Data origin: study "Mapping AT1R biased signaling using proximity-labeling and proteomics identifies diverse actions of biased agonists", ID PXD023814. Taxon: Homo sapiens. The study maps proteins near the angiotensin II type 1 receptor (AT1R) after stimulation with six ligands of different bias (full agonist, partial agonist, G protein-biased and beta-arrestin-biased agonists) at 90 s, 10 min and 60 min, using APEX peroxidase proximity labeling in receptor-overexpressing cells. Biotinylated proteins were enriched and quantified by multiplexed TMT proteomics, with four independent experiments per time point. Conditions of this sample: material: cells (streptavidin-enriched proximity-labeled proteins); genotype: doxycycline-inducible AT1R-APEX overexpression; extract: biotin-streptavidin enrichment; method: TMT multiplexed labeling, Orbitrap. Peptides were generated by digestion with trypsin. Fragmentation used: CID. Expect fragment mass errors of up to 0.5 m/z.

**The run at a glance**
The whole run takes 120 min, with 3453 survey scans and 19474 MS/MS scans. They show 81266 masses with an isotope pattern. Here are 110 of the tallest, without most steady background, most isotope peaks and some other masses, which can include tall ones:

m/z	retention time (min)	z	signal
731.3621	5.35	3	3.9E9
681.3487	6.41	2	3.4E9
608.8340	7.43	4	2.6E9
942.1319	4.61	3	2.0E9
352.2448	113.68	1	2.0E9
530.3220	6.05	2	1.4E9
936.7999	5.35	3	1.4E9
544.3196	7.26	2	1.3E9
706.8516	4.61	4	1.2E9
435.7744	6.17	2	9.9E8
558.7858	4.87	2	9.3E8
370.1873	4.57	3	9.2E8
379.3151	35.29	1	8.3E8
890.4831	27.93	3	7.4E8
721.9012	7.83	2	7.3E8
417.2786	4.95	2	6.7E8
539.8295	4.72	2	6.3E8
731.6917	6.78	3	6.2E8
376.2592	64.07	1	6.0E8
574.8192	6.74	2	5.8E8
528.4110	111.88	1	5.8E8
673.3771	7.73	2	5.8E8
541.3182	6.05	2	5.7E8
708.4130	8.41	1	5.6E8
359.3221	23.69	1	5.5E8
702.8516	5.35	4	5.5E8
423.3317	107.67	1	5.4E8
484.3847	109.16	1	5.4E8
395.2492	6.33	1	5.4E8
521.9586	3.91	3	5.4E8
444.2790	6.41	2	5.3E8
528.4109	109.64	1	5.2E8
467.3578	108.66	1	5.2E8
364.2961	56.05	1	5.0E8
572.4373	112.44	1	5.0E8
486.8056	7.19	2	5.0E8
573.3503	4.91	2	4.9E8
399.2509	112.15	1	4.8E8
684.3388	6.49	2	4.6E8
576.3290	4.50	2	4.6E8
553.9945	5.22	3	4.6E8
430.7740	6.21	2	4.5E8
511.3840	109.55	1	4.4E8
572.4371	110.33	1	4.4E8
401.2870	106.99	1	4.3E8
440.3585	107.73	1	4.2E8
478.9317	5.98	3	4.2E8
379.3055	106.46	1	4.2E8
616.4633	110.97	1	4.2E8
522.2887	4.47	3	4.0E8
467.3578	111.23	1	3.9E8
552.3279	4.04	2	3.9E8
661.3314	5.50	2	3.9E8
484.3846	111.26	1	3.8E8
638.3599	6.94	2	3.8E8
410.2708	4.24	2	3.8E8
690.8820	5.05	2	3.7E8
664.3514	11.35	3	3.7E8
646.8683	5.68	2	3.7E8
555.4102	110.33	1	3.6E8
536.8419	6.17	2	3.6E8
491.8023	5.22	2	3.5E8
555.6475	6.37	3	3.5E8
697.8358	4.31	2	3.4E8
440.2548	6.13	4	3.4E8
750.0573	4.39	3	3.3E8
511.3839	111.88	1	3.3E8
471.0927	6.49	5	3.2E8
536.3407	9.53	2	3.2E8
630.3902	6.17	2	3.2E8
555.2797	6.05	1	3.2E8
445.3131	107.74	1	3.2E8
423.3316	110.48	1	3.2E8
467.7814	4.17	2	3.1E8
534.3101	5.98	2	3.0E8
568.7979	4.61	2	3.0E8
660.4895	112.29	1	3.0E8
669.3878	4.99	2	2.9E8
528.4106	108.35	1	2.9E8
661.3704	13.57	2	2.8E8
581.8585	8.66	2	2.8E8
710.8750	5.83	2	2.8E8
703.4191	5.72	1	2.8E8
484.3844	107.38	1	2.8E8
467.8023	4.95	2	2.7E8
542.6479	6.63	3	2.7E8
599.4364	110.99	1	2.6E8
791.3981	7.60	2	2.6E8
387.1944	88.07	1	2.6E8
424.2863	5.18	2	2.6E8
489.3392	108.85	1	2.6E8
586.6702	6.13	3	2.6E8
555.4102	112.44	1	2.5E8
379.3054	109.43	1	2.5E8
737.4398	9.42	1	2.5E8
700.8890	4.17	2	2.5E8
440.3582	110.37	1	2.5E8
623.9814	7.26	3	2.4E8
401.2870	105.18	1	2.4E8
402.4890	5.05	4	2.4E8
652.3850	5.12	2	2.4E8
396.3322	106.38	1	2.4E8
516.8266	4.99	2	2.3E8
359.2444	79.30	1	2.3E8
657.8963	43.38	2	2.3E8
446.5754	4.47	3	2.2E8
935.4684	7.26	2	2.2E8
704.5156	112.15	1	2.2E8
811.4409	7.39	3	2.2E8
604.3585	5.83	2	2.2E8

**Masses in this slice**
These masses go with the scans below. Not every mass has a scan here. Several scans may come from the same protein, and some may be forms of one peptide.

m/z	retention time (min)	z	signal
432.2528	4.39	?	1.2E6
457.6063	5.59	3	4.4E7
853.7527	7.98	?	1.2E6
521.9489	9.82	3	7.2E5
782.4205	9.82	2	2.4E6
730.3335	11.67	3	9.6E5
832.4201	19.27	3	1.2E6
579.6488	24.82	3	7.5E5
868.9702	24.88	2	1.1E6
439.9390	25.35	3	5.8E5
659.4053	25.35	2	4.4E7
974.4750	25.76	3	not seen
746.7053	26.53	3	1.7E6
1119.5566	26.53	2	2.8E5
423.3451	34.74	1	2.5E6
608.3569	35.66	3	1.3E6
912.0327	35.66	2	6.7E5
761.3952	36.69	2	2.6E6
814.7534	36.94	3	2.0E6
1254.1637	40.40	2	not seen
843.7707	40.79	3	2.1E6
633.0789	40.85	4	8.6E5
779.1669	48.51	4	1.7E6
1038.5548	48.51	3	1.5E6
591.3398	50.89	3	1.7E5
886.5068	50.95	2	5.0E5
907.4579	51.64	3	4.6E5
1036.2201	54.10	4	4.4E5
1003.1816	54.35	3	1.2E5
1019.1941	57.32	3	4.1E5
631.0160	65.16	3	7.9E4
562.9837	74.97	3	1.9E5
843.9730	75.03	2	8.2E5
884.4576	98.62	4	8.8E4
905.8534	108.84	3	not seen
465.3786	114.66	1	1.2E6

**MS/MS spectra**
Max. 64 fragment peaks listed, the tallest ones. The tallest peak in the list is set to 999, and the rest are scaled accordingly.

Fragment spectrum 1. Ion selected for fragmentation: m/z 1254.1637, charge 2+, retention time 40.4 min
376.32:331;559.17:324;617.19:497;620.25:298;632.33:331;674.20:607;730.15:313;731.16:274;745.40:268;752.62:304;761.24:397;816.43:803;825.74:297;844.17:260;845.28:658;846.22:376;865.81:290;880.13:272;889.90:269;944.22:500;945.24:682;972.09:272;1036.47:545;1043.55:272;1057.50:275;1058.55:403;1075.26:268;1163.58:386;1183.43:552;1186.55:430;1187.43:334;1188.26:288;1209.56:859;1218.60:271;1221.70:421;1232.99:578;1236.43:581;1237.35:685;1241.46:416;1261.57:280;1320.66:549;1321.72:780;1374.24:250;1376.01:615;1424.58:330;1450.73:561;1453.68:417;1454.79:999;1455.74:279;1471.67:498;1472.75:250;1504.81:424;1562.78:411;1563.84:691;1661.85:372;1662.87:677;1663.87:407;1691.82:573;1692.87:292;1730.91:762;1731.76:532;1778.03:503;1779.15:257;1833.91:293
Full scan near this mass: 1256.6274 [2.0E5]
Ion assignments:
376.32: y1 +K(tmt)
620.25: y3 +MI
816.43: y5 +PV
1036.47: y7 +GY
1833.91: y15
559.17: b3 +(tmt)-DVD
674.20: b4 +D
844.17: b6 +GL
1043.55: b8 +QA
1471.67: b12
1691.82: b14 +GY
880.13: y14-H2O^2+
1472.75: b12 M+1
1692.87: b14 M+1
Ranking:
1) (tmt)-DVDDGLQAAEEVGYPVMIK(tmt) - 99%

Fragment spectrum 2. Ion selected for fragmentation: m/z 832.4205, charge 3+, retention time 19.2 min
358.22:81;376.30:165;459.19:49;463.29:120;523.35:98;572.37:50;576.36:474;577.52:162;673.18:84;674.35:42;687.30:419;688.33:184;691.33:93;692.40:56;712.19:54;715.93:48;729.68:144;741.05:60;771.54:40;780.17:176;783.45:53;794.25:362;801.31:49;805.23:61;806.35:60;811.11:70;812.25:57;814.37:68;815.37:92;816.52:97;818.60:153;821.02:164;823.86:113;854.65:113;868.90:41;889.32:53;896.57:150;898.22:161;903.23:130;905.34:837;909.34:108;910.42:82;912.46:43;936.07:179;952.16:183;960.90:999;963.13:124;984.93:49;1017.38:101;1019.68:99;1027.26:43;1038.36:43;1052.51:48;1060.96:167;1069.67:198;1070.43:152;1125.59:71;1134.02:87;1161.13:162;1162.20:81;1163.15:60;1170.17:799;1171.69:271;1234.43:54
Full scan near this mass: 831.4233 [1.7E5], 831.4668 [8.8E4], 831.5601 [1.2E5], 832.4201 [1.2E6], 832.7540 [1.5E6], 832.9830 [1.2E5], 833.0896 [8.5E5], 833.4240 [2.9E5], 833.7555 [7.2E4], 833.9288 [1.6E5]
Ion assignments: none made
Ranking: not identified

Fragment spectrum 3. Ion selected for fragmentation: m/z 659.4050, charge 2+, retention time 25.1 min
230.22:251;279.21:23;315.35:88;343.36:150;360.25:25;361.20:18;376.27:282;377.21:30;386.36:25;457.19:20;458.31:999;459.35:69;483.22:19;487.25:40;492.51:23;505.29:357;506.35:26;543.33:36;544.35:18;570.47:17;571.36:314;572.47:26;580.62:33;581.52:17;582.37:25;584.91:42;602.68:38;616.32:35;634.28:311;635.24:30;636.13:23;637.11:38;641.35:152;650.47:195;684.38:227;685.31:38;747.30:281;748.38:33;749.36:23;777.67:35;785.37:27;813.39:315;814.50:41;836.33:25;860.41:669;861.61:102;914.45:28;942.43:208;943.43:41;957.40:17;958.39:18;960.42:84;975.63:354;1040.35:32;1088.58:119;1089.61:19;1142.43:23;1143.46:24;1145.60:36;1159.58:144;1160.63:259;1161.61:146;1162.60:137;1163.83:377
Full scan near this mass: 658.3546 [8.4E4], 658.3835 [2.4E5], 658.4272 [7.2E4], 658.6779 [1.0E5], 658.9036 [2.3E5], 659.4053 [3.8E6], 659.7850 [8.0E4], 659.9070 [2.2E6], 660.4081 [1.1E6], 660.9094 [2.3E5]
Ion assignments:
376.27: y1 +K(tmt)
505.29: y2 +E
634.28: y3 +E
747.30: y4 +L
860.41: y5 +L
975.63: y6 +D
343.36: b1 +(tmt)-L
458.31: b2 +D
571.36: b3 +L
684.38: b4 +L
813.39: b5 +E
942.43: b6 +E
487.25: y2-H2O
616.32: y3-H2O
315.35: a1
543.33: a3
785.37: a5
914.45: a6
650.47: precursor-H2O^2+
377.21: y1 M+1
459.35: b2 M+1
506.35: y2 M+1
572.47: b3 M+1
635.24: y3 M+1
685.31: b4 M+1
748.38: y4 M+1
814.50: b5 M+1
861.61: y5 M+1
943.43: b6 M+1
Ranking:
1) (tmt)-LDLLEEK(tmt) - 99%

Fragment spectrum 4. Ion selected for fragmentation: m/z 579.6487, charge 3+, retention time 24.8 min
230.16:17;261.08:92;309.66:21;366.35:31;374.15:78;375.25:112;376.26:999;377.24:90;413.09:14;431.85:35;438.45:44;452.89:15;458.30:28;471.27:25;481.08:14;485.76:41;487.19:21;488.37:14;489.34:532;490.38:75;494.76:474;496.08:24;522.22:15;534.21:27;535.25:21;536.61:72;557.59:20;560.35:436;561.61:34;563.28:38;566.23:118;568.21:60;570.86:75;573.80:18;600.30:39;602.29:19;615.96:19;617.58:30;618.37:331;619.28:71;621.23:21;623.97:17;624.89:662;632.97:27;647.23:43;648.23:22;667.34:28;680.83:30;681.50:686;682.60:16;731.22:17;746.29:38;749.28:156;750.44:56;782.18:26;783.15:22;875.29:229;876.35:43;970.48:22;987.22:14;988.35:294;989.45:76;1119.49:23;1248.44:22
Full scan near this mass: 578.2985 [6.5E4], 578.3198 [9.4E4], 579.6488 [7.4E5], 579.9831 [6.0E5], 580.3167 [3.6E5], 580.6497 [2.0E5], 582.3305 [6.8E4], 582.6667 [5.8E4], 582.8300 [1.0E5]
Ion assignments:
376.26: y1 +K(tmt)
489.34: y2 +I
618.37: y3 +E
309.66: y3^2+
749.28: y4 +M
375.25: y4^2+
431.85: y5^2+ +I
746.29: b4
875.29: b5 +E
988.35: b6 +I
494.76: b6^2+
1119.49: b7 +M
560.35: b7^2+
1248.44: b8 +E
624.89: b8^2+
681.50: b9^2+ +I
471.27: y2-H2O
600.30: y3-H2O
487.19: y6-H2O^2+
970.48: b6-H2O
485.76: b6-H2O^2+
377.24: y1 M+1
490.38: y2 M+1
619.28: y3 M+1
750.44: y4 M+1
876.35: b5 M+1
989.45: b6 M+1
Ranking:
1) (tmt)-QC(cam)DLEIMEIK(tmt) - 99%

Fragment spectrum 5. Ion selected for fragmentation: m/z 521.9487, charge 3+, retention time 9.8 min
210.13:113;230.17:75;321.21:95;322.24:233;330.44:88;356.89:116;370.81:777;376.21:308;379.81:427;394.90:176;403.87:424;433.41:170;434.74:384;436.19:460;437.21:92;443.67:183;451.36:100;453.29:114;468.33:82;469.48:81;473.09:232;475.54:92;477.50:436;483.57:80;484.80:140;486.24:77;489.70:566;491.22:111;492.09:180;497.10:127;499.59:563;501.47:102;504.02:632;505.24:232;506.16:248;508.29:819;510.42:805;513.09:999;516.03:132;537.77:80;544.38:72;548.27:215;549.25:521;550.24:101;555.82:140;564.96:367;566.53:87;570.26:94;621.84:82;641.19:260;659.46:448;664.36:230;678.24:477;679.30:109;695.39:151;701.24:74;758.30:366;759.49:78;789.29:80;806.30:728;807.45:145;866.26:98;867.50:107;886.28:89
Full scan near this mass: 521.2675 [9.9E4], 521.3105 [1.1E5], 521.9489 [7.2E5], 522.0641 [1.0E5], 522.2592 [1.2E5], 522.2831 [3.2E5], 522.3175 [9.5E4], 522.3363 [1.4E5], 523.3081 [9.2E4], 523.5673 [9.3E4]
Ion assignments:
322.24: y2 +FR
436.19: y3 +N
549.25: y4 +L
678.24: y5 +E
806.30: y6 +Q
403.87: y6^2+
453.29: y7^2+ +V
504.02: y8^2+ +T
659.46: b5
758.30: b6 +V
379.81: b6^2+
886.28: b7 +Q
443.67: b7^2+
508.29: b8^2+ +E
564.96: b9^2+ +L
621.84: b10^2+ +N
695.39: b11^2+ +F
789.29: y6-NH3
641.19: b5-H2O
370.81: b6-H2O^2+
434.74: b7-H2O^2+
516.03: precursor-H2O^3+
437.21: y3 M+1
550.24: y4 M+1
679.30: y5 M+1
759.49: b6 M+1
807.45: y6 M+1
Ranking:
1) (tmt)-PSSGTVQELNFR - 99%

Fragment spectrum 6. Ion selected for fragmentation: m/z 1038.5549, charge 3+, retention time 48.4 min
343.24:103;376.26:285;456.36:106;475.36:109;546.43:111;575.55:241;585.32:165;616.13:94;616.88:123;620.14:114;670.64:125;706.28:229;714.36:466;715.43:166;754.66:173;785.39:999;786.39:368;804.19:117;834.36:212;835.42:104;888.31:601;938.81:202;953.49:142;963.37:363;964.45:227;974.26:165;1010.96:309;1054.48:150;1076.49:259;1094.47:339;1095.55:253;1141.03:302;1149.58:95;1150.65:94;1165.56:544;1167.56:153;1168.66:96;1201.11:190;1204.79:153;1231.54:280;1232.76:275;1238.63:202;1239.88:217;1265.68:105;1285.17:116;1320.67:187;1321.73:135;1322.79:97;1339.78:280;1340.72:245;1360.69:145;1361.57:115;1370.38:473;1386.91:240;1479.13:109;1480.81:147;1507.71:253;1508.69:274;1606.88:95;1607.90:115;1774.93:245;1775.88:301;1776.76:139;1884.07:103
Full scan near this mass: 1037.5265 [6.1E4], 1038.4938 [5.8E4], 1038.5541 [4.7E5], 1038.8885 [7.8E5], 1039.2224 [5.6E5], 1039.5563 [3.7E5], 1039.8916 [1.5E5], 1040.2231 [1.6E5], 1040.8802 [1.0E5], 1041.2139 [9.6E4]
Ion assignments:
376.26: y1 +K(tmt)
475.36: y2 +V
546.43: y3 +A
706.28: y4 +C(cam)
834.36: y5 +Q
963.37: y6 +E
1094.47: y7 +M
1231.54: y8 +H
1360.69: y9 +E
1774.93: y13
888.31: y13^2+
938.81: y14^2+ +T
974.26: y15^2+ +A
1165.56: y19^2+
1201.11: y20^2+ +A
343.24: b1 +(tmt)-I
456.36: b2 +I
585.32: b3 +E
714.36: b4 +E
785.39: b5 +A
953.49: b7 +PA
1054.48: b8 +T
1167.56: b9 +I
1238.63: b10 +A
1339.78: b11 +T
1010.96: b17^2+
1141.03: b19^2+ +ME
1204.79: b20^2+ +Q
1149.58: b9-H2O
754.66: b13^2+ or y10^2+
804.19: b14^2+ or y11^2+
1076.49: y7-H2O or b18^2+
1507.71: y10 or b13
1606.88: b14 or y11
715.43: b4 M+1
786.39: b5 M+1
835.42: y5 M+1
964.45: y6 M+1
1095.55: y7 M+1
1168.66: b9 M+1
1340.72: b11 M+1
1361.57: y9 M+1
1775.88: y13 M+1
Ranking:
1) (tmt)-IIEEAPATIATPAVFEHMEQC(cam)AVK(tmt) - 99%

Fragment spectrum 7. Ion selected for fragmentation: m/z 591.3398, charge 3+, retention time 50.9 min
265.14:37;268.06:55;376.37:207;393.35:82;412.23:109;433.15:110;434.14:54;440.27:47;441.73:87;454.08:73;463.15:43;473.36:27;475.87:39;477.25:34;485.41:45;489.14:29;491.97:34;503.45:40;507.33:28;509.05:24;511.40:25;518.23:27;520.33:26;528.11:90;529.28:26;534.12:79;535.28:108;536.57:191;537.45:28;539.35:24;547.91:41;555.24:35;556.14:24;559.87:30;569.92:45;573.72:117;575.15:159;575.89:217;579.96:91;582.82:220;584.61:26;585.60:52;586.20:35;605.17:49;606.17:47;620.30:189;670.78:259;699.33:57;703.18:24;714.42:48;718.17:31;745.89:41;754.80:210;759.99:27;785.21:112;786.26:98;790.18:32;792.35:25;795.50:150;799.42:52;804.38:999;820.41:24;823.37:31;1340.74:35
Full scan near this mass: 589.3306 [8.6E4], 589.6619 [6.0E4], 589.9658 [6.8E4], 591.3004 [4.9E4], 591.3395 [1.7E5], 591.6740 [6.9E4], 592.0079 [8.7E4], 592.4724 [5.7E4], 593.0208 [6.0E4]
Against scan 6, the neutral mass is about 1341.65 Da lighter. Recurring here: scan 6's b4 and b5. Shifted by that mass: scan 6's y13 to 433.15 (y4 here).
Ion assignments:
265.14: y2 +VF
433.15: y4 +PA
534.12: y5 +T
605.17: y6 +A
718.17: y7 +I
714.42: b4
785.21: b5 +A
393.35: b5^2+
441.73: b6^2+ +P
477.25: b7^2+ +A
528.11: b8^2+ +T
620.30: b10^2+ +IA
670.78: b11^2+ +T
754.80: b13^2+ +PA
804.38: b14^2+ +V
575.15: b9-H2O^2+
Ranking:
1) (tmt)-IIEEAPATIATPAVF - 90%

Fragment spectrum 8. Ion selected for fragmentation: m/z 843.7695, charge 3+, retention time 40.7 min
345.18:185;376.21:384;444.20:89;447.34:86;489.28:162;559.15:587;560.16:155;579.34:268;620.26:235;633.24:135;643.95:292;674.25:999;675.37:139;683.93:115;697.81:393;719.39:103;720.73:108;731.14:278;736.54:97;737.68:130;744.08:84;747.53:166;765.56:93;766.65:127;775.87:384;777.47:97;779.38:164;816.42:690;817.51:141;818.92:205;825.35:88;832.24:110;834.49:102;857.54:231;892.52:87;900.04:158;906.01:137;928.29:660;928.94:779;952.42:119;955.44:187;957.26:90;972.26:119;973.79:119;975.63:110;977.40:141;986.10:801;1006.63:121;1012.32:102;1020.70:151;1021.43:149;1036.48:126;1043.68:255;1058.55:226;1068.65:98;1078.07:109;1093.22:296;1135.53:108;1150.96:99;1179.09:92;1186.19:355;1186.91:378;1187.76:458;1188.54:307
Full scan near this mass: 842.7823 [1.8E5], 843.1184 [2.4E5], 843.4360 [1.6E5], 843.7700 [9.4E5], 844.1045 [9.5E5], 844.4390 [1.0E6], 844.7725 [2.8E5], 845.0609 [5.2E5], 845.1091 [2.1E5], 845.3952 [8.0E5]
Relative to scan 1, the neutral mass is about 21.97 Da heavier. Shared peaks include that scan's b3, b4, y1, y3, y5 and y7.
Ion assignments:
376.21: y1 +K(tmt)
489.28: y2 +I
620.26: y3 +M
719.39: y4 +V
816.42: y5 +P
1036.48: y7 +GY
1135.53: y8 +V
744.08: y11^2+ +AE(na)E
779.38: y12^2+ +A
900.04: y14^2+ +LQ
928.94: y15^2+ +G
986.10: y16^2+ +D
1043.68: y17^2+ +D
1093.22: y18^2+ +V
345.18: b1 +(tmt)-D
444.20: b2 +V
559.15: b3 +D
674.25: b4 +D
731.14: b5 +G
972.26: b7 +LQ
697.81: b11^2+
747.53: b12^2+ +V
775.87: b13^2+ +G
857.54: b14^2+ +Y
906.01: b15^2+ +P
1068.65: b18-H2O^2+
633.24: b10^2+ or y9^2+
955.44: b16^2+ or b7-NH3
560.16: b3 M+1
675.37: b4 M+1
817.51: y5 M+1
Ranking:
1) (tmt)-DVDDGLQAAEEVGYPVMIK(tmt) and a sodium ion in place of a proton (+21.982 Da), position not fixed by the fragments - 90%

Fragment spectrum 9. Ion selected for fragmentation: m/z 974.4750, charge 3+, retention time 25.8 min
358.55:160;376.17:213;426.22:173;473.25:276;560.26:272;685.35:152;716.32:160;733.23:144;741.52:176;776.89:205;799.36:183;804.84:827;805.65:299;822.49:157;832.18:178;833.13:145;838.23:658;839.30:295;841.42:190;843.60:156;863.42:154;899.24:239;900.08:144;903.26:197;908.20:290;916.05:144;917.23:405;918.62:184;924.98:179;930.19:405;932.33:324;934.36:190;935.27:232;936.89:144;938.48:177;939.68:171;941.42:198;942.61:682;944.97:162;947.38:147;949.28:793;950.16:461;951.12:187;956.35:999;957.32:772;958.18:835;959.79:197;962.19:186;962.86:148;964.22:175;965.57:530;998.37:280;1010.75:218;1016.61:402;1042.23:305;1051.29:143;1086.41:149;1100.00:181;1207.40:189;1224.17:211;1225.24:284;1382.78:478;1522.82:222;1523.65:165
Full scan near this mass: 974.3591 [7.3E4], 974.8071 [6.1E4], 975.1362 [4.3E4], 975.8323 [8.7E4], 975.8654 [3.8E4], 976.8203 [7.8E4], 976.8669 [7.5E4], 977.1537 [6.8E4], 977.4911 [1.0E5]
Ion assignments:
376.17: y1 +K(tmt)
560.26: y3 +PS
716.32: y4 +R
741.52: y11^2+
776.89: y12^2+ +A
841.42: y13^2+ +E
949.28: y15^2+ +SE
1042.23: y16^2+ +W
1100.00: y17^2+ +D
838.23: b5
839.30: b5 M+1
Ranking:
1) (tmt)-GYWSDWSEEASGITYEDRPSK(tmt) - 99%

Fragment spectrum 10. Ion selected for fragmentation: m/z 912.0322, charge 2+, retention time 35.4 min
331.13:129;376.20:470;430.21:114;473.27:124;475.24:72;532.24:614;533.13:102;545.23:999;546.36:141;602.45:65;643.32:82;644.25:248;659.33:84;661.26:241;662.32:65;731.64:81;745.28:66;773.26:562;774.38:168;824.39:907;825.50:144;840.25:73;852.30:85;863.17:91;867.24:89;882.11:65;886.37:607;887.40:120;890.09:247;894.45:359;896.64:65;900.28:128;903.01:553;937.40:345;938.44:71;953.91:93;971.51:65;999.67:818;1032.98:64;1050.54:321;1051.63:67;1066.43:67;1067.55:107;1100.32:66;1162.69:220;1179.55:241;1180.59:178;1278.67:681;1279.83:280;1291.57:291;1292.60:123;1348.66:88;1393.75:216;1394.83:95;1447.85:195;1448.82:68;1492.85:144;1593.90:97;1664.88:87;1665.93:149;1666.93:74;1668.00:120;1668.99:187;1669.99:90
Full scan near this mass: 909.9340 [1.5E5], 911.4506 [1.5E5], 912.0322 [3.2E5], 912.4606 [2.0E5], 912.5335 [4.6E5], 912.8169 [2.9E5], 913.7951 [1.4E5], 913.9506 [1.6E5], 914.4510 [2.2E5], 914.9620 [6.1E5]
Ion assignments:
376.20: y1 +K(tmt)
475.24: y2 +V
532.24: y3 +G
661.26: y4 +E
824.39: y5 +Y
937.40: y6 +I
1050.54: y7 +L
1179.55: y8 +E
1278.67: y9 +V
1393.75: y10 +D
1492.85: y11 +V
331.13: b1 +(tmt)-T
430.21: b2 +V
545.23: b3 +D
644.25: b4 +V
773.26: b5 +E
886.37: b6 +L
999.67: b7 +I
1162.69: b8 +Y
1291.57: b9 +E
1348.66: b10 +G
1447.85: b11 +V
643.32: y4-H2O
745.28: a5
971.51: a7
903.01: precursor-H2O^2+
533.13: y3 M+1
546.36: b3 M+1
662.32: y4 M+1
774.38: b5 M+1
825.50: y5 M+1
887.40: b6 M+1
938.44: y6 M+1
1051.63: y7 M+1
1180.59: y8 M+1
1279.83: y9 M+1
1292.60: b9 M+1
1394.83: y10 M+1
1448.82: b11 M+1
Ranking:
1) (tmt)-TVDVELIYEGVK(tmt) - 99%

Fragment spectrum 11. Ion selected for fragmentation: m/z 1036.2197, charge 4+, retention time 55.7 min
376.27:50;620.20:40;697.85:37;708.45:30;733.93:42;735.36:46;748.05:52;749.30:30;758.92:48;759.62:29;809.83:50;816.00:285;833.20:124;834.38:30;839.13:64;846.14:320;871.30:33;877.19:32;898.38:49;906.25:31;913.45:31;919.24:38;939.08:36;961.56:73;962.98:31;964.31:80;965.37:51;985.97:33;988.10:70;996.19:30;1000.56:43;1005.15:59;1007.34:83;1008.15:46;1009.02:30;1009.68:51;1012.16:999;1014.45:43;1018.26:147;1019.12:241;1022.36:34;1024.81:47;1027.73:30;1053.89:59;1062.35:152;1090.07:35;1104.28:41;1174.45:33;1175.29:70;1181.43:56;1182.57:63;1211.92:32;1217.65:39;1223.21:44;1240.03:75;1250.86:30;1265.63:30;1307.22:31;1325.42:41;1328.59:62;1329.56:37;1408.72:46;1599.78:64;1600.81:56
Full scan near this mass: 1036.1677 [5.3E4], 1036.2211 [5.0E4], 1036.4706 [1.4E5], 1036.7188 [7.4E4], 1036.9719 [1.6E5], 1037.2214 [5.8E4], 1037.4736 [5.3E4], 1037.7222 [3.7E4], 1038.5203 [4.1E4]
Ion assignments:
376.27: y1 +K(tmt)
620.20: y3 +ED
735.36: y4 +D
898.38: y5 +Y
846.14: y13^2+
1018.26: y16^2+ +PTF
1062.35: y17^2+ +S
1174.45: y19^2+ +PQ
1223.21: y20^2+ +P
816.00: y20^3+
833.20: b5
964.31: b6 +M
1328.59: b9 +GC(cam)F
1012.16: precursor-H3PO4^4+
834.38: b5 M+1
965.37: b6 M+1
1329.56: b9 M+1
Ranking:
1) (tmt)-IFDEVMGC(cam)FSDS(ph)PPQSPTFPEAGHTSLYDEDK(tmt) - 80%
2) (tmt)-IFDEVMGC(cam)FS(ph)DSPPQSPTFPEAGHTSLYDEDK(tmt) - 10%
Localization is not certain.

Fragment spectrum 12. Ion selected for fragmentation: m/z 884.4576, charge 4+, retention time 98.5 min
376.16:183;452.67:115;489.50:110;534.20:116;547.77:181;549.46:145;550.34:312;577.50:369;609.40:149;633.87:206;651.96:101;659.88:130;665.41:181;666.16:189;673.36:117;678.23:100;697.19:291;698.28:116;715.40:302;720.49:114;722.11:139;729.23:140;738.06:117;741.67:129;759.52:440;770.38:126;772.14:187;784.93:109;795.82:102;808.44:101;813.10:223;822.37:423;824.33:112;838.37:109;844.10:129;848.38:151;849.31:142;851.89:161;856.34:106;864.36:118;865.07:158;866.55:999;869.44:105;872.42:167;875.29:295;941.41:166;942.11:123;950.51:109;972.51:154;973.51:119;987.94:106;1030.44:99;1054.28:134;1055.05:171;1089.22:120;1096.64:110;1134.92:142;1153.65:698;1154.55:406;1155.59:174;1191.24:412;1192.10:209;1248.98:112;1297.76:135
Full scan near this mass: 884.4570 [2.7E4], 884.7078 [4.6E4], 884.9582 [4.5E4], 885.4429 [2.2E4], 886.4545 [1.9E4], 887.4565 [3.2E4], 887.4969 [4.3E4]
Ion assignments:
376.16: y1 +K(tmt)
550.34: y3 +SS
697.19: y4 +F
941.41: y6 +PF
1153.65: y8 +PD
577.50: y8^2+
633.87: y9^2+ +L
875.29: b5
609.40: b8^2+ +LDN
715.40: b10^2+ +LV
822.37: b12^2+ +NV
1055.05: b16^2+
1134.92: b17^2+ +C(cam)
1191.24: b18^2+ +L
1297.76: b20^2+ +PD
698.28: y4 M+1
1154.55: y8 M+1
Ranking:
1) (tmt)-VFHYVLDNLVNVMN(deam)GYC(cam)LPDPFFSSK(tmt) - 50%
2) (tmt)-VFHYVLDNLVNVMNGYC(cam)LPDPFFSSK(tmt) selected as M+1 - 30%
3) (tmt)-VFHYVLDNLVN(deam)VMNGYC(cam)LPDPFFSSK(tmt) - 5%
Either deamidation, or the instrument picked a heavier isotope.

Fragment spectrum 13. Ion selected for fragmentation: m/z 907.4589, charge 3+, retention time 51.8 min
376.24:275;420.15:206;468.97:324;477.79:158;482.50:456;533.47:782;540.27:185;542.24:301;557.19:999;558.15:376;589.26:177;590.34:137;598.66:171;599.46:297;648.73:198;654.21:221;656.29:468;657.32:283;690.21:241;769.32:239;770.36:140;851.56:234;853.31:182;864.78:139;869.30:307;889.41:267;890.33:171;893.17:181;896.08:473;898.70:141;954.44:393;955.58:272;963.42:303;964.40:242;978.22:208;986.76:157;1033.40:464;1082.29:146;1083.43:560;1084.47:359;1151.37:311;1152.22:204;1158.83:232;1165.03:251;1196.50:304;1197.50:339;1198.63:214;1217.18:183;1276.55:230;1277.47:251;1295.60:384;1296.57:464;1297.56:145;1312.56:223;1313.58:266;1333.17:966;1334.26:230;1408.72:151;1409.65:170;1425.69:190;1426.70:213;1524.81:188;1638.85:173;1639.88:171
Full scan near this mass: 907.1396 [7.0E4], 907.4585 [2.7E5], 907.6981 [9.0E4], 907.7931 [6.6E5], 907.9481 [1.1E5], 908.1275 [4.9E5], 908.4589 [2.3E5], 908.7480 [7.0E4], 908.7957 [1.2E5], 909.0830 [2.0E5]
Ion assignments:
420.15: y3 +MNR
557.19: y4 +H
656.29: y5 +V
769.32: y6 +L
1197.50: y10
599.46: y10^2+
1312.56: y11 +D
1425.69: y12 +L
1524.81: y13 +V
589.26: b3 +(tmt)-DML
690.21: b4 +T
853.31: b5 +Y
1083.43: b7 +TE
1196.50: b8 +L
1295.60: b9 +V
1408.72: b10 +L
1638.85: b12 +DD
1033.40: b16^2+
1151.37: b18^2+ +VH
477.79: y8^2+ or b6^2+
542.24: b7^2+ or y9^2+
954.44: y8 or b6
558.15: y4 M+1
770.36: y6 M+1
1084.47: b7 M+1
1198.63: y10 M+1
1639.88: b12 M+1
Ranking:
1) (tmt)-DMLTYTELVLDDQGQLVHMNR - 99%

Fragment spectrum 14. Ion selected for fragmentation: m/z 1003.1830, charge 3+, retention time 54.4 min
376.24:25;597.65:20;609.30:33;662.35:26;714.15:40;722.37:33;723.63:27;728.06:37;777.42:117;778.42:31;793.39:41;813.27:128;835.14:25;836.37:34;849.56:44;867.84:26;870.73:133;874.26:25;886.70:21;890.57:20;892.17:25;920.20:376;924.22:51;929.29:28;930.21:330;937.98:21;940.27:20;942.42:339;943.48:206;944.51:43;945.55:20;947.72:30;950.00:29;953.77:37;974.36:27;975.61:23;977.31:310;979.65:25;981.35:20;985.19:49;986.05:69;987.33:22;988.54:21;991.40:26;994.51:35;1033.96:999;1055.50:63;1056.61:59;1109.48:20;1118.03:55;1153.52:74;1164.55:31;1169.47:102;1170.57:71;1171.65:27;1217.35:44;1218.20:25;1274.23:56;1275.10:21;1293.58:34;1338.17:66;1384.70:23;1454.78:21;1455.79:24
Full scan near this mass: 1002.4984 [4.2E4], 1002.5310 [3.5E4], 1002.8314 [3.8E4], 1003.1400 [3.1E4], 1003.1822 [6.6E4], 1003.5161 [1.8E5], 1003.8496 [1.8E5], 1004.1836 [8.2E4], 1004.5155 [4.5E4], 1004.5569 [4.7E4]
Ion assignments:
942.42: y9
1055.50: y10 +L
1169.47: y11 +N
836.37: b5
777.42: b11^2+
813.27: b12^2+ +A
870.73: b13^2+ +D
920.20: b14^2+ +V
977.31: b15^2+ +N
1033.96: b16^2+ +L
943.48: y9 M+1
1170.57: y11 M+1
Ranking:
1) (tmt)-LQVEHPC(cam)TEMVADVNLPAAQLQIAM - 99%

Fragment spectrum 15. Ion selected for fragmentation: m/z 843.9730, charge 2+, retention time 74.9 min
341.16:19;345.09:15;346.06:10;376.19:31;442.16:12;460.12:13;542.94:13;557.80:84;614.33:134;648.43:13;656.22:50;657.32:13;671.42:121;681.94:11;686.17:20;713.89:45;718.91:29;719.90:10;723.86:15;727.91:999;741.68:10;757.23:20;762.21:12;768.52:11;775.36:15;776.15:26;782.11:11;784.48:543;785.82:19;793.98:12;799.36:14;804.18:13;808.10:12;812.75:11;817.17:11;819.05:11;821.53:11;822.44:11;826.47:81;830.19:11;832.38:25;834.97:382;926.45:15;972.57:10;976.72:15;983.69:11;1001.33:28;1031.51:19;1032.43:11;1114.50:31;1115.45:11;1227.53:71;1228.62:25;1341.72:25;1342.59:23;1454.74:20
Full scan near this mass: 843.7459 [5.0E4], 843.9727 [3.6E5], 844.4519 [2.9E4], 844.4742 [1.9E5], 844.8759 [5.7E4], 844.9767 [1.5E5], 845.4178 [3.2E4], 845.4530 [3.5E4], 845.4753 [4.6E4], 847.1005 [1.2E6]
Ion assignments:
656.22: b4
757.23: b5 +T
1001.33: b7 +DE
1114.50: b8 +L
1341.72: b10 +LN
1454.74: b11 +I
614.33: y11-H2O^2+ or b9^2+
834.97: precursor-H2O^2+
657.32: b4 M+1
1115.45: b8 M+1
Ranking:
1) (tmt)-DPTLTDELLNILT - 99%

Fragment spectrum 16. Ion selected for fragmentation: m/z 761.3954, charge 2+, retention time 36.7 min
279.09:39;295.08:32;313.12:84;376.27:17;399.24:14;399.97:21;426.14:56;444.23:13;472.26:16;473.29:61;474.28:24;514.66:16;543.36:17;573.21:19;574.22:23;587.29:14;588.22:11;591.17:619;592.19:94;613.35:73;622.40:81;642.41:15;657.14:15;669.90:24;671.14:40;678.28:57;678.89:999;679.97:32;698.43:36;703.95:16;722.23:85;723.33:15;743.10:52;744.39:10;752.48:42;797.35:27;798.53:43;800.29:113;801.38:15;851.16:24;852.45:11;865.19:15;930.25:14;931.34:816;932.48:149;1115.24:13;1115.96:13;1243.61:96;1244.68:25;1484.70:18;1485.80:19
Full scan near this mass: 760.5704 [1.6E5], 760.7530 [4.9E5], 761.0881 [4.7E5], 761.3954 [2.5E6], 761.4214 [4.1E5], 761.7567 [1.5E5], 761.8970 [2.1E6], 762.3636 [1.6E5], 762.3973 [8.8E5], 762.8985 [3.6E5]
Ion assignments:
279.09: y2 +LF
591.17: y5 +PSQ
722.23: y6 +M
851.16: y7 +E
671.14: b4
800.29: b5 +E
931.34: b6 +M
1243.61: b9 +PSQ
573.21: y5-H2O
574.22: y5-NH3
444.23: a2
752.48: precursor-H2O^2+
592.19: y5 M+1
723.33: y6 M+1
801.38: b5 M+1
932.48: b6 M+1
1244.68: b9 M+1
Ranking:
1) (tmt)-LEAQEMPSQLF - 99%

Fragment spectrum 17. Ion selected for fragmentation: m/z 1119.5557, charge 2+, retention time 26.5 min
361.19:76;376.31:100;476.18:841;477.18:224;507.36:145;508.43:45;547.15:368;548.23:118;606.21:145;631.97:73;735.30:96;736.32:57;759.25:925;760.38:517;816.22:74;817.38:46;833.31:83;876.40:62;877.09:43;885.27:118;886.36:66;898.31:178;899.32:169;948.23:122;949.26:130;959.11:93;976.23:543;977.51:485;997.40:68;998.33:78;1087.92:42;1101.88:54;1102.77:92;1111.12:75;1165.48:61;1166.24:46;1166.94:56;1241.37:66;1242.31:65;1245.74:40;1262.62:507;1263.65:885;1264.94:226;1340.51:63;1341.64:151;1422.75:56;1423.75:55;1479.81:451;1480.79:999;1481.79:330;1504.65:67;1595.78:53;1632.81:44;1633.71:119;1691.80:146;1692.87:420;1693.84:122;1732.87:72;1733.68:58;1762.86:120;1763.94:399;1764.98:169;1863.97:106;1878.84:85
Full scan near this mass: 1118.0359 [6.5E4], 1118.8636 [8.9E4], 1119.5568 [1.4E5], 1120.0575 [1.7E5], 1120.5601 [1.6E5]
Ion assignments:
376.31: y1 +K(tmt)
507.36: y2 +M
606.21: y3 +V
735.30: y4 +E
898.31: y5 +Y
997.40: y6 +V
1165.48: y8 +PA
1262.62: y9 +P
631.97: y9^2+
1422.75: y10 +C(cam)
1479.81: y11 +G
1691.80: y13 +PD
1762.86: y14 +A
361.19: b1 +(tmt)-M
476.18: b2 +D
547.15: b3 +A
759.25: b5 +PD
816.22: b6 +G
976.23: b7 +C(cam)
1241.37: b10 +PPA
1340.51: b11 +V
1632.81: b13 +YE
1245.74: y9-NH3
948.23: a7
477.18: b2 M+1
508.43: y2 M+1
548.23: b3 M+1
736.32: y4 M+1
760.38: b5 M+1
817.38: b6 M+1
1423.75: y10 M+1
Ranking:
1) (tmt)-MDAPDGC(cam)PPAVYEVMK(tmt) - 99%

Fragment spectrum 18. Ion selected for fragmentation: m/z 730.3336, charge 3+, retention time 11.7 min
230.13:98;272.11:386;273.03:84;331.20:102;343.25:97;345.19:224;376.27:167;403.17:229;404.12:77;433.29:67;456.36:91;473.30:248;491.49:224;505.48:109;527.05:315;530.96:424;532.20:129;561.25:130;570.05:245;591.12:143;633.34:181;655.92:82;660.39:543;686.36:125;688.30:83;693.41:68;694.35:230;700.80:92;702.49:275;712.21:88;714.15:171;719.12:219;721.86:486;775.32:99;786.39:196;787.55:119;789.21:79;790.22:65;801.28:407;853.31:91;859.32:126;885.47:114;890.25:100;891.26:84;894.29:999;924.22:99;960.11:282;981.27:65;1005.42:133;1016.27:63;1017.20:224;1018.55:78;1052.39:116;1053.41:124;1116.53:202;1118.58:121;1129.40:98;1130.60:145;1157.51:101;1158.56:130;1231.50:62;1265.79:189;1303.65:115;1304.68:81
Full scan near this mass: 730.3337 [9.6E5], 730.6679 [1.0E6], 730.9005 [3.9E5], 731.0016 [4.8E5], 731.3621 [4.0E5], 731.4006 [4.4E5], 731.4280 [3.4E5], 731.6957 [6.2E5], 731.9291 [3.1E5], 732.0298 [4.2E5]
Ion assignments:
272.11: y2 +PR
403.17: y3 +M
660.39: y5 +QE
789.21: y6 +E
890.25: y7 +T
633.34: y11^2+
331.20: b1 +(tmt)-T
591.12: b3 +PY
853.31: b5 +FD
981.27: b7 +AG
1052.39: b8 +A
527.05: b8^2+
700.80: b11^2+ +SC(cam)T
894.29: b14^2+ +EQE
404.12: y3 M+1
Ranking:
1) (tmt)-TPYFDAGASC(cam)TEQEMPR - 99%

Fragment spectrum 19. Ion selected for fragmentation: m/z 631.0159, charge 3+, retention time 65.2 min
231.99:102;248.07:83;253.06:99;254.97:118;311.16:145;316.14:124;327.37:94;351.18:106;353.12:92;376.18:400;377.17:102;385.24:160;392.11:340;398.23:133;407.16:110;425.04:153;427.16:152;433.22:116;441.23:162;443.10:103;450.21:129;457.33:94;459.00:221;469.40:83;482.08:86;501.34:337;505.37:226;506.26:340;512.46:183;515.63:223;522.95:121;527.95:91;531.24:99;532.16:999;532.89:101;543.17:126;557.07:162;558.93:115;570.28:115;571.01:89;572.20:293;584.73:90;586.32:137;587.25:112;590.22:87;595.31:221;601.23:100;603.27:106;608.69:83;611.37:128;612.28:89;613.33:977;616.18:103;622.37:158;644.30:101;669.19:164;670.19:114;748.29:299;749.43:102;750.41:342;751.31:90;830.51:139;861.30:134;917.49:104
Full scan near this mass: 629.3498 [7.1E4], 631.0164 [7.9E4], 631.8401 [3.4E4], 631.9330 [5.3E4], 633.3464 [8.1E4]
Ion assignments:
231.99: y2 +GR
392.11: y3 +C(cam)
505.37: y4 +L
748.29: y6 +DQ
861.30: y7 +I
457.33: b2 +(tmt)-NL
570.28: b3 +L
917.49: b6 +VTM(ox)
750.41: b11^2+
830.51: b12^2+ +C(cam)
316.14: a1
749.43: y6 M+1
Ranking:
1) (tmt)-NLLVTM(ox)LIDQLC(cam)GR - 90%

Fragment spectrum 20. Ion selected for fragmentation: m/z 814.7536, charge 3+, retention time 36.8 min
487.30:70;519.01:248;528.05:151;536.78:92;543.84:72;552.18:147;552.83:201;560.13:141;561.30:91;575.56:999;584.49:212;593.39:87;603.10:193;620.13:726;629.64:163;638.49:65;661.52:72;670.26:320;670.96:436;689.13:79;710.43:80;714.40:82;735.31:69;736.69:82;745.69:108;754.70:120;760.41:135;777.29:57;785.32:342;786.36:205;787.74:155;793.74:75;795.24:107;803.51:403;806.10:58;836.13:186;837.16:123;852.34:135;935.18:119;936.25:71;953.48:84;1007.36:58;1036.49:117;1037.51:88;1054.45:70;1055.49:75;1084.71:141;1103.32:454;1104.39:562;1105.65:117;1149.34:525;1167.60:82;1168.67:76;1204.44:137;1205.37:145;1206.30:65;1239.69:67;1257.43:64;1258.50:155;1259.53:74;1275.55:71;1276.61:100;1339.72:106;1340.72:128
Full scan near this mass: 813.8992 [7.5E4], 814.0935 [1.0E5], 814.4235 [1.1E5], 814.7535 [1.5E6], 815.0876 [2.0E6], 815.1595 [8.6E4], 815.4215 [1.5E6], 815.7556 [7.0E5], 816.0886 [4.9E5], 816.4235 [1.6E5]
Against scan 7, this peptide measures about 670.24 Da heavier. Shared peaks include scan 7's b4, b5 and b10^2+. Moved by the same mass: that scan's y2 to 935.18 (y7 here), y4 to 1103.32 (y9 here), y5 to 1204.44 (y10 here), y6 to 1275.55 (y11 here).
Ion assignments:
560.13: y4
689.13: y5 +E
836.13: y6 +F
935.18: y7 +V
1103.32: y9 +PA
552.18: y9^2+
1204.44: y10 +T
603.10: y10^2+
1275.55: y11 +A
714.40: b4
785.32: b5 +A
953.48: b7 +PA
1054.45: b8 +T
1167.60: b9 +I
620.13: b10^2+ +A
1339.72: b11 +T
670.26: b11^2+
1257.43: y11-H2O
1036.49: b8-H2O
786.36: b5 M+1
837.16: y6 M+1
936.25: y7 M+1
1037.51: b8-H2O M+1
1168.67: b9 M+1
Ranking:
1) (tmt)-IIEEAPATIATPAVFEHM(ox)EQ - 98%

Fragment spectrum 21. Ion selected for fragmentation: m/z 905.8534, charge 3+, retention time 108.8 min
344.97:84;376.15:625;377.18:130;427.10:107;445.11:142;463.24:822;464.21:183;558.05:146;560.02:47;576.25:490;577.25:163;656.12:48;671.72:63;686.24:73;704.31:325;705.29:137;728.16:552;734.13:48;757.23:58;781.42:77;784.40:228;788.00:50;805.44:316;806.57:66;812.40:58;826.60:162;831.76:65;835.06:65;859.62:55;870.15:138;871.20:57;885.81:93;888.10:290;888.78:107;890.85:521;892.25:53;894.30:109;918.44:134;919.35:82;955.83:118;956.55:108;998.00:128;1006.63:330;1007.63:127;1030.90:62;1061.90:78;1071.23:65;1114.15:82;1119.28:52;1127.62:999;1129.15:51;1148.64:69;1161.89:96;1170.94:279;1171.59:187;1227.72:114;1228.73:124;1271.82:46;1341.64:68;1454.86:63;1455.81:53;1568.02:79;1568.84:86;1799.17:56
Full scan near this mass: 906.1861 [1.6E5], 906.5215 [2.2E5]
Relative to scan 15, the neutral mass is about 1028.61 Da heavier. Recurring here: scan 15's b4, b5, b10 and b11.
Ion assignments:
376.15: y1 +K(tmt)
463.24: y2 +S
576.25: y3 +L
704.31: y4 +Q
805.44: y5 +T
918.44: y6 +L
1148.64: y8 +TE
344.97: b1 +(tmt)-D
656.12: b4 +PTL
757.23: b5 +T
1341.64: b10
671.72: b10^2+
1454.86: b11 +I
728.16: b11^2+
784.40: b12^2+ +L
835.06: b13^2+ +T
955.83: b15^2+ +EL
1006.63: b16^2+ +T
1127.62: b18^2+ +QL
1170.94: b19^2+ +S
445.11: y2-H2O
686.24: y4-H2O
890.85: b14-H2O^2+
998.00: b16-H2O^2+ or b16-NH3^2+
377.18: y1 M+1
464.21: y2 M+1
577.25: y3 M+1
705.29: y4 M+1
806.57: y5 M+1
919.35: y6 M+1
1455.81: b11 M+1
Ranking:
1) (tmt)-DPTLTDELLNILTELTQLSK(tmt) - 99%

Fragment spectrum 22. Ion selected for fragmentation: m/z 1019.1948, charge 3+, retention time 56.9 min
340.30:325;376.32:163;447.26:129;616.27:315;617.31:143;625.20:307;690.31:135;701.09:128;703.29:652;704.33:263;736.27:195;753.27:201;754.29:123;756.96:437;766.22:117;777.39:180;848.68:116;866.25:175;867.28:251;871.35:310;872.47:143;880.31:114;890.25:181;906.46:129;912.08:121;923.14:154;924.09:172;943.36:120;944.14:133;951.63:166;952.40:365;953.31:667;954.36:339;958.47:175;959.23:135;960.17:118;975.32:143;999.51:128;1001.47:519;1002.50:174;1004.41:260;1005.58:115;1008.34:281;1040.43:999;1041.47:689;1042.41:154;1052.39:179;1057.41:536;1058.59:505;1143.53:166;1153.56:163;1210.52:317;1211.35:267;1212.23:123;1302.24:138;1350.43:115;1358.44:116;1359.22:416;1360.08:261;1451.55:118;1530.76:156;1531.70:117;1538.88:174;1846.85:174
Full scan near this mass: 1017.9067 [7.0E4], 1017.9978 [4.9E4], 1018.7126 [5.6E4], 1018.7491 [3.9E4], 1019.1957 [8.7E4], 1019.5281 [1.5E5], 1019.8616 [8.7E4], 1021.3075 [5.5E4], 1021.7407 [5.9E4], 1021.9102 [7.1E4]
Ion assignments:
625.20: y6
753.27: y7 +Q
866.25: y8 +L
953.31: y9 +S
1040.43: y10 +S
1153.56: y11 +I
1210.52: y12 +G
616.27: b4
703.29: b5 +S
871.35: b7 +PA
958.47: b8 +S
1057.41: b9 +V
1530.76: b14
766.22: b14^2+
867.28: b16^2+ +SD
952.40: b18^2+ +LG
1008.34: b19^2+ +I
1052.39: b20^2+ +S
1302.24: b25^2+
1358.44: b26^2+ +L
736.27: y7-NH3
756.96: b14-H2O^2+
999.51: b19-H2O^2+
617.31: b4 M+1
704.33: b5 M+1
754.29: y7 M+1
872.47: b7 M+1
954.36: y9 M+1
1041.47: y10 M+1
1211.35: y12 M+1
1531.70: b14 M+1
Ranking:
1) (tmt)-EGSLSPASVGSDTLSDLGISSLQDGLALH - 99%

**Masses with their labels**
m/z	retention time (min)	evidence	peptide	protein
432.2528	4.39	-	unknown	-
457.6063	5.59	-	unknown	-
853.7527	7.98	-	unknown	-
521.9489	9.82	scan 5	(tmt)-PSSGTVQELNFR	ACACA (or a close relative)
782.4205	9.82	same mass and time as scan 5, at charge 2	(tmt)-PSSGTVQELNFR	ACACA (or a close relative)
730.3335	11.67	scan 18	(tmt)-TPYFDAGASC(cam)TEQEMPR	NECTIN2
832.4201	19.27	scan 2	unknown	-
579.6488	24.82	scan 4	(tmt)-QC(cam)DLEIMEIK(tmt)	ITSN2
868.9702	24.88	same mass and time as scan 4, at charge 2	(tmt)-QC(cam)DLEIMEIK(tmt)	ITSN2
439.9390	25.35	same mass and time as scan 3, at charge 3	(tmt)-LDLLEEK(tmt)	ACACA
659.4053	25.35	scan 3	(tmt)-LDLLEEK(tmt)	ACACA
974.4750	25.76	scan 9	(tmt)-GYWSDWSEEASGITYEDRPSK(tmt)	IL6ST
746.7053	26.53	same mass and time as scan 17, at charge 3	(tmt)-MDAPDGC(cam)PPAVYEVMK(tmt)	CSK
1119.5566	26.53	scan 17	(tmt)-MDAPDGC(cam)PPAVYEVMK(tmt)	CSK
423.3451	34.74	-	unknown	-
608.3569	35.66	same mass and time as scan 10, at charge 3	(tmt)-TVDVELIYEGVK(tmt)	ACACA
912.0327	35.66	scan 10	(tmt)-TVDVELIYEGVK(tmt)	ACACA
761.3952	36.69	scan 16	(tmt)-LEAQEMPSQLF	NECTIN2
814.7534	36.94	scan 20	(tmt)-IIEEAPATIATPAVFEHM(ox)EQ	ACACA
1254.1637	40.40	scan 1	(tmt)-DVDDGLQAAEEVGYPVMIK(tmt)	ACACA
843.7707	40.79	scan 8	(tmt)-DVDDGLQAAEEVGYPVMIK(tmt) + a sodium ion in place of a proton (+21.982 Da) (site open)	ACACA
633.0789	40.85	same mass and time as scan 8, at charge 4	(tmt)-DVDDGLQAAEEVGYPVMIK(tmt) with a sodium ion in place of a proton (+21.982 Da) (unlocalised)	ACACA
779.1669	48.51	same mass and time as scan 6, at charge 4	(tmt)-IIEEAPATIATPAVFEHMEQC(cam)AVK(tmt)	ACACA
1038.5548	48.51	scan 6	(tmt)-IIEEAPATIATPAVFEHMEQC(cam)AVK(tmt)	ACACA
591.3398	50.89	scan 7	(tmt)-IIEEAPATIATPAVF	ACACA
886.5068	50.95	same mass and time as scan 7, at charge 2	(tmt)-IIEEAPATIATPAVF	ACACA
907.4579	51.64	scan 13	(tmt)-DMLTYTELVLDDQGQLVHMNR	ACACA
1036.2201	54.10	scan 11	(tmt)-IFDEVMGC(cam)FSDS(ph)PPQSPTFPEAGHTSLYDEDK(tmt) (site uncertain)	ACACA
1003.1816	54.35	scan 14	(tmt)-LQVEHPC(cam)TEMVADVNLPAAQLQIAM	ACACA
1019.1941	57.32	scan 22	(tmt)-EGSLSPASVGSDTLSDLGISSLQDGLALH	ACACA
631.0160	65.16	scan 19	(tmt)-NLLVTM(ox)LIDQLC(cam)GR	ACACA
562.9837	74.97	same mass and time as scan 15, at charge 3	(tmt)-DPTLTDELLNILT	ACACA
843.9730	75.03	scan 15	(tmt)-DPTLTDELLNILT	ACACA
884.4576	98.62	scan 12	(tmt)-VFHYVLDNLVNVMN(deam)GYC(cam)LPDPFFSSK(tmt) (uncertain)	ACACA
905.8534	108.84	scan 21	(tmt)-DPTLTDELLNILTELTQLSK(tmt)	ACACA
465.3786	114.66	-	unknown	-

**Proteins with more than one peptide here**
- Scans 1, 3, 5, 6, 7, 8, 10, 11, 12, 13, 14, 15, 19, 20, 21 and 22: 15 peptides of Acetyl-CoA carboxylase 1 (ACACA, Q13085). These scans cover residues 39-74, 293-311, 387-410, 442-466, 521-532, 669-680, 852-877, 1038-1071, 1248-1279 and 1630-1650 of its 2346 residues. 1 of the peptides could also come from a close relative.
- Scans 16 and 18: 2 peptides of Nectin-2 (NECTIN2, Q92692). These scans cover residues 415-425 and 437-453 of its 538 residues.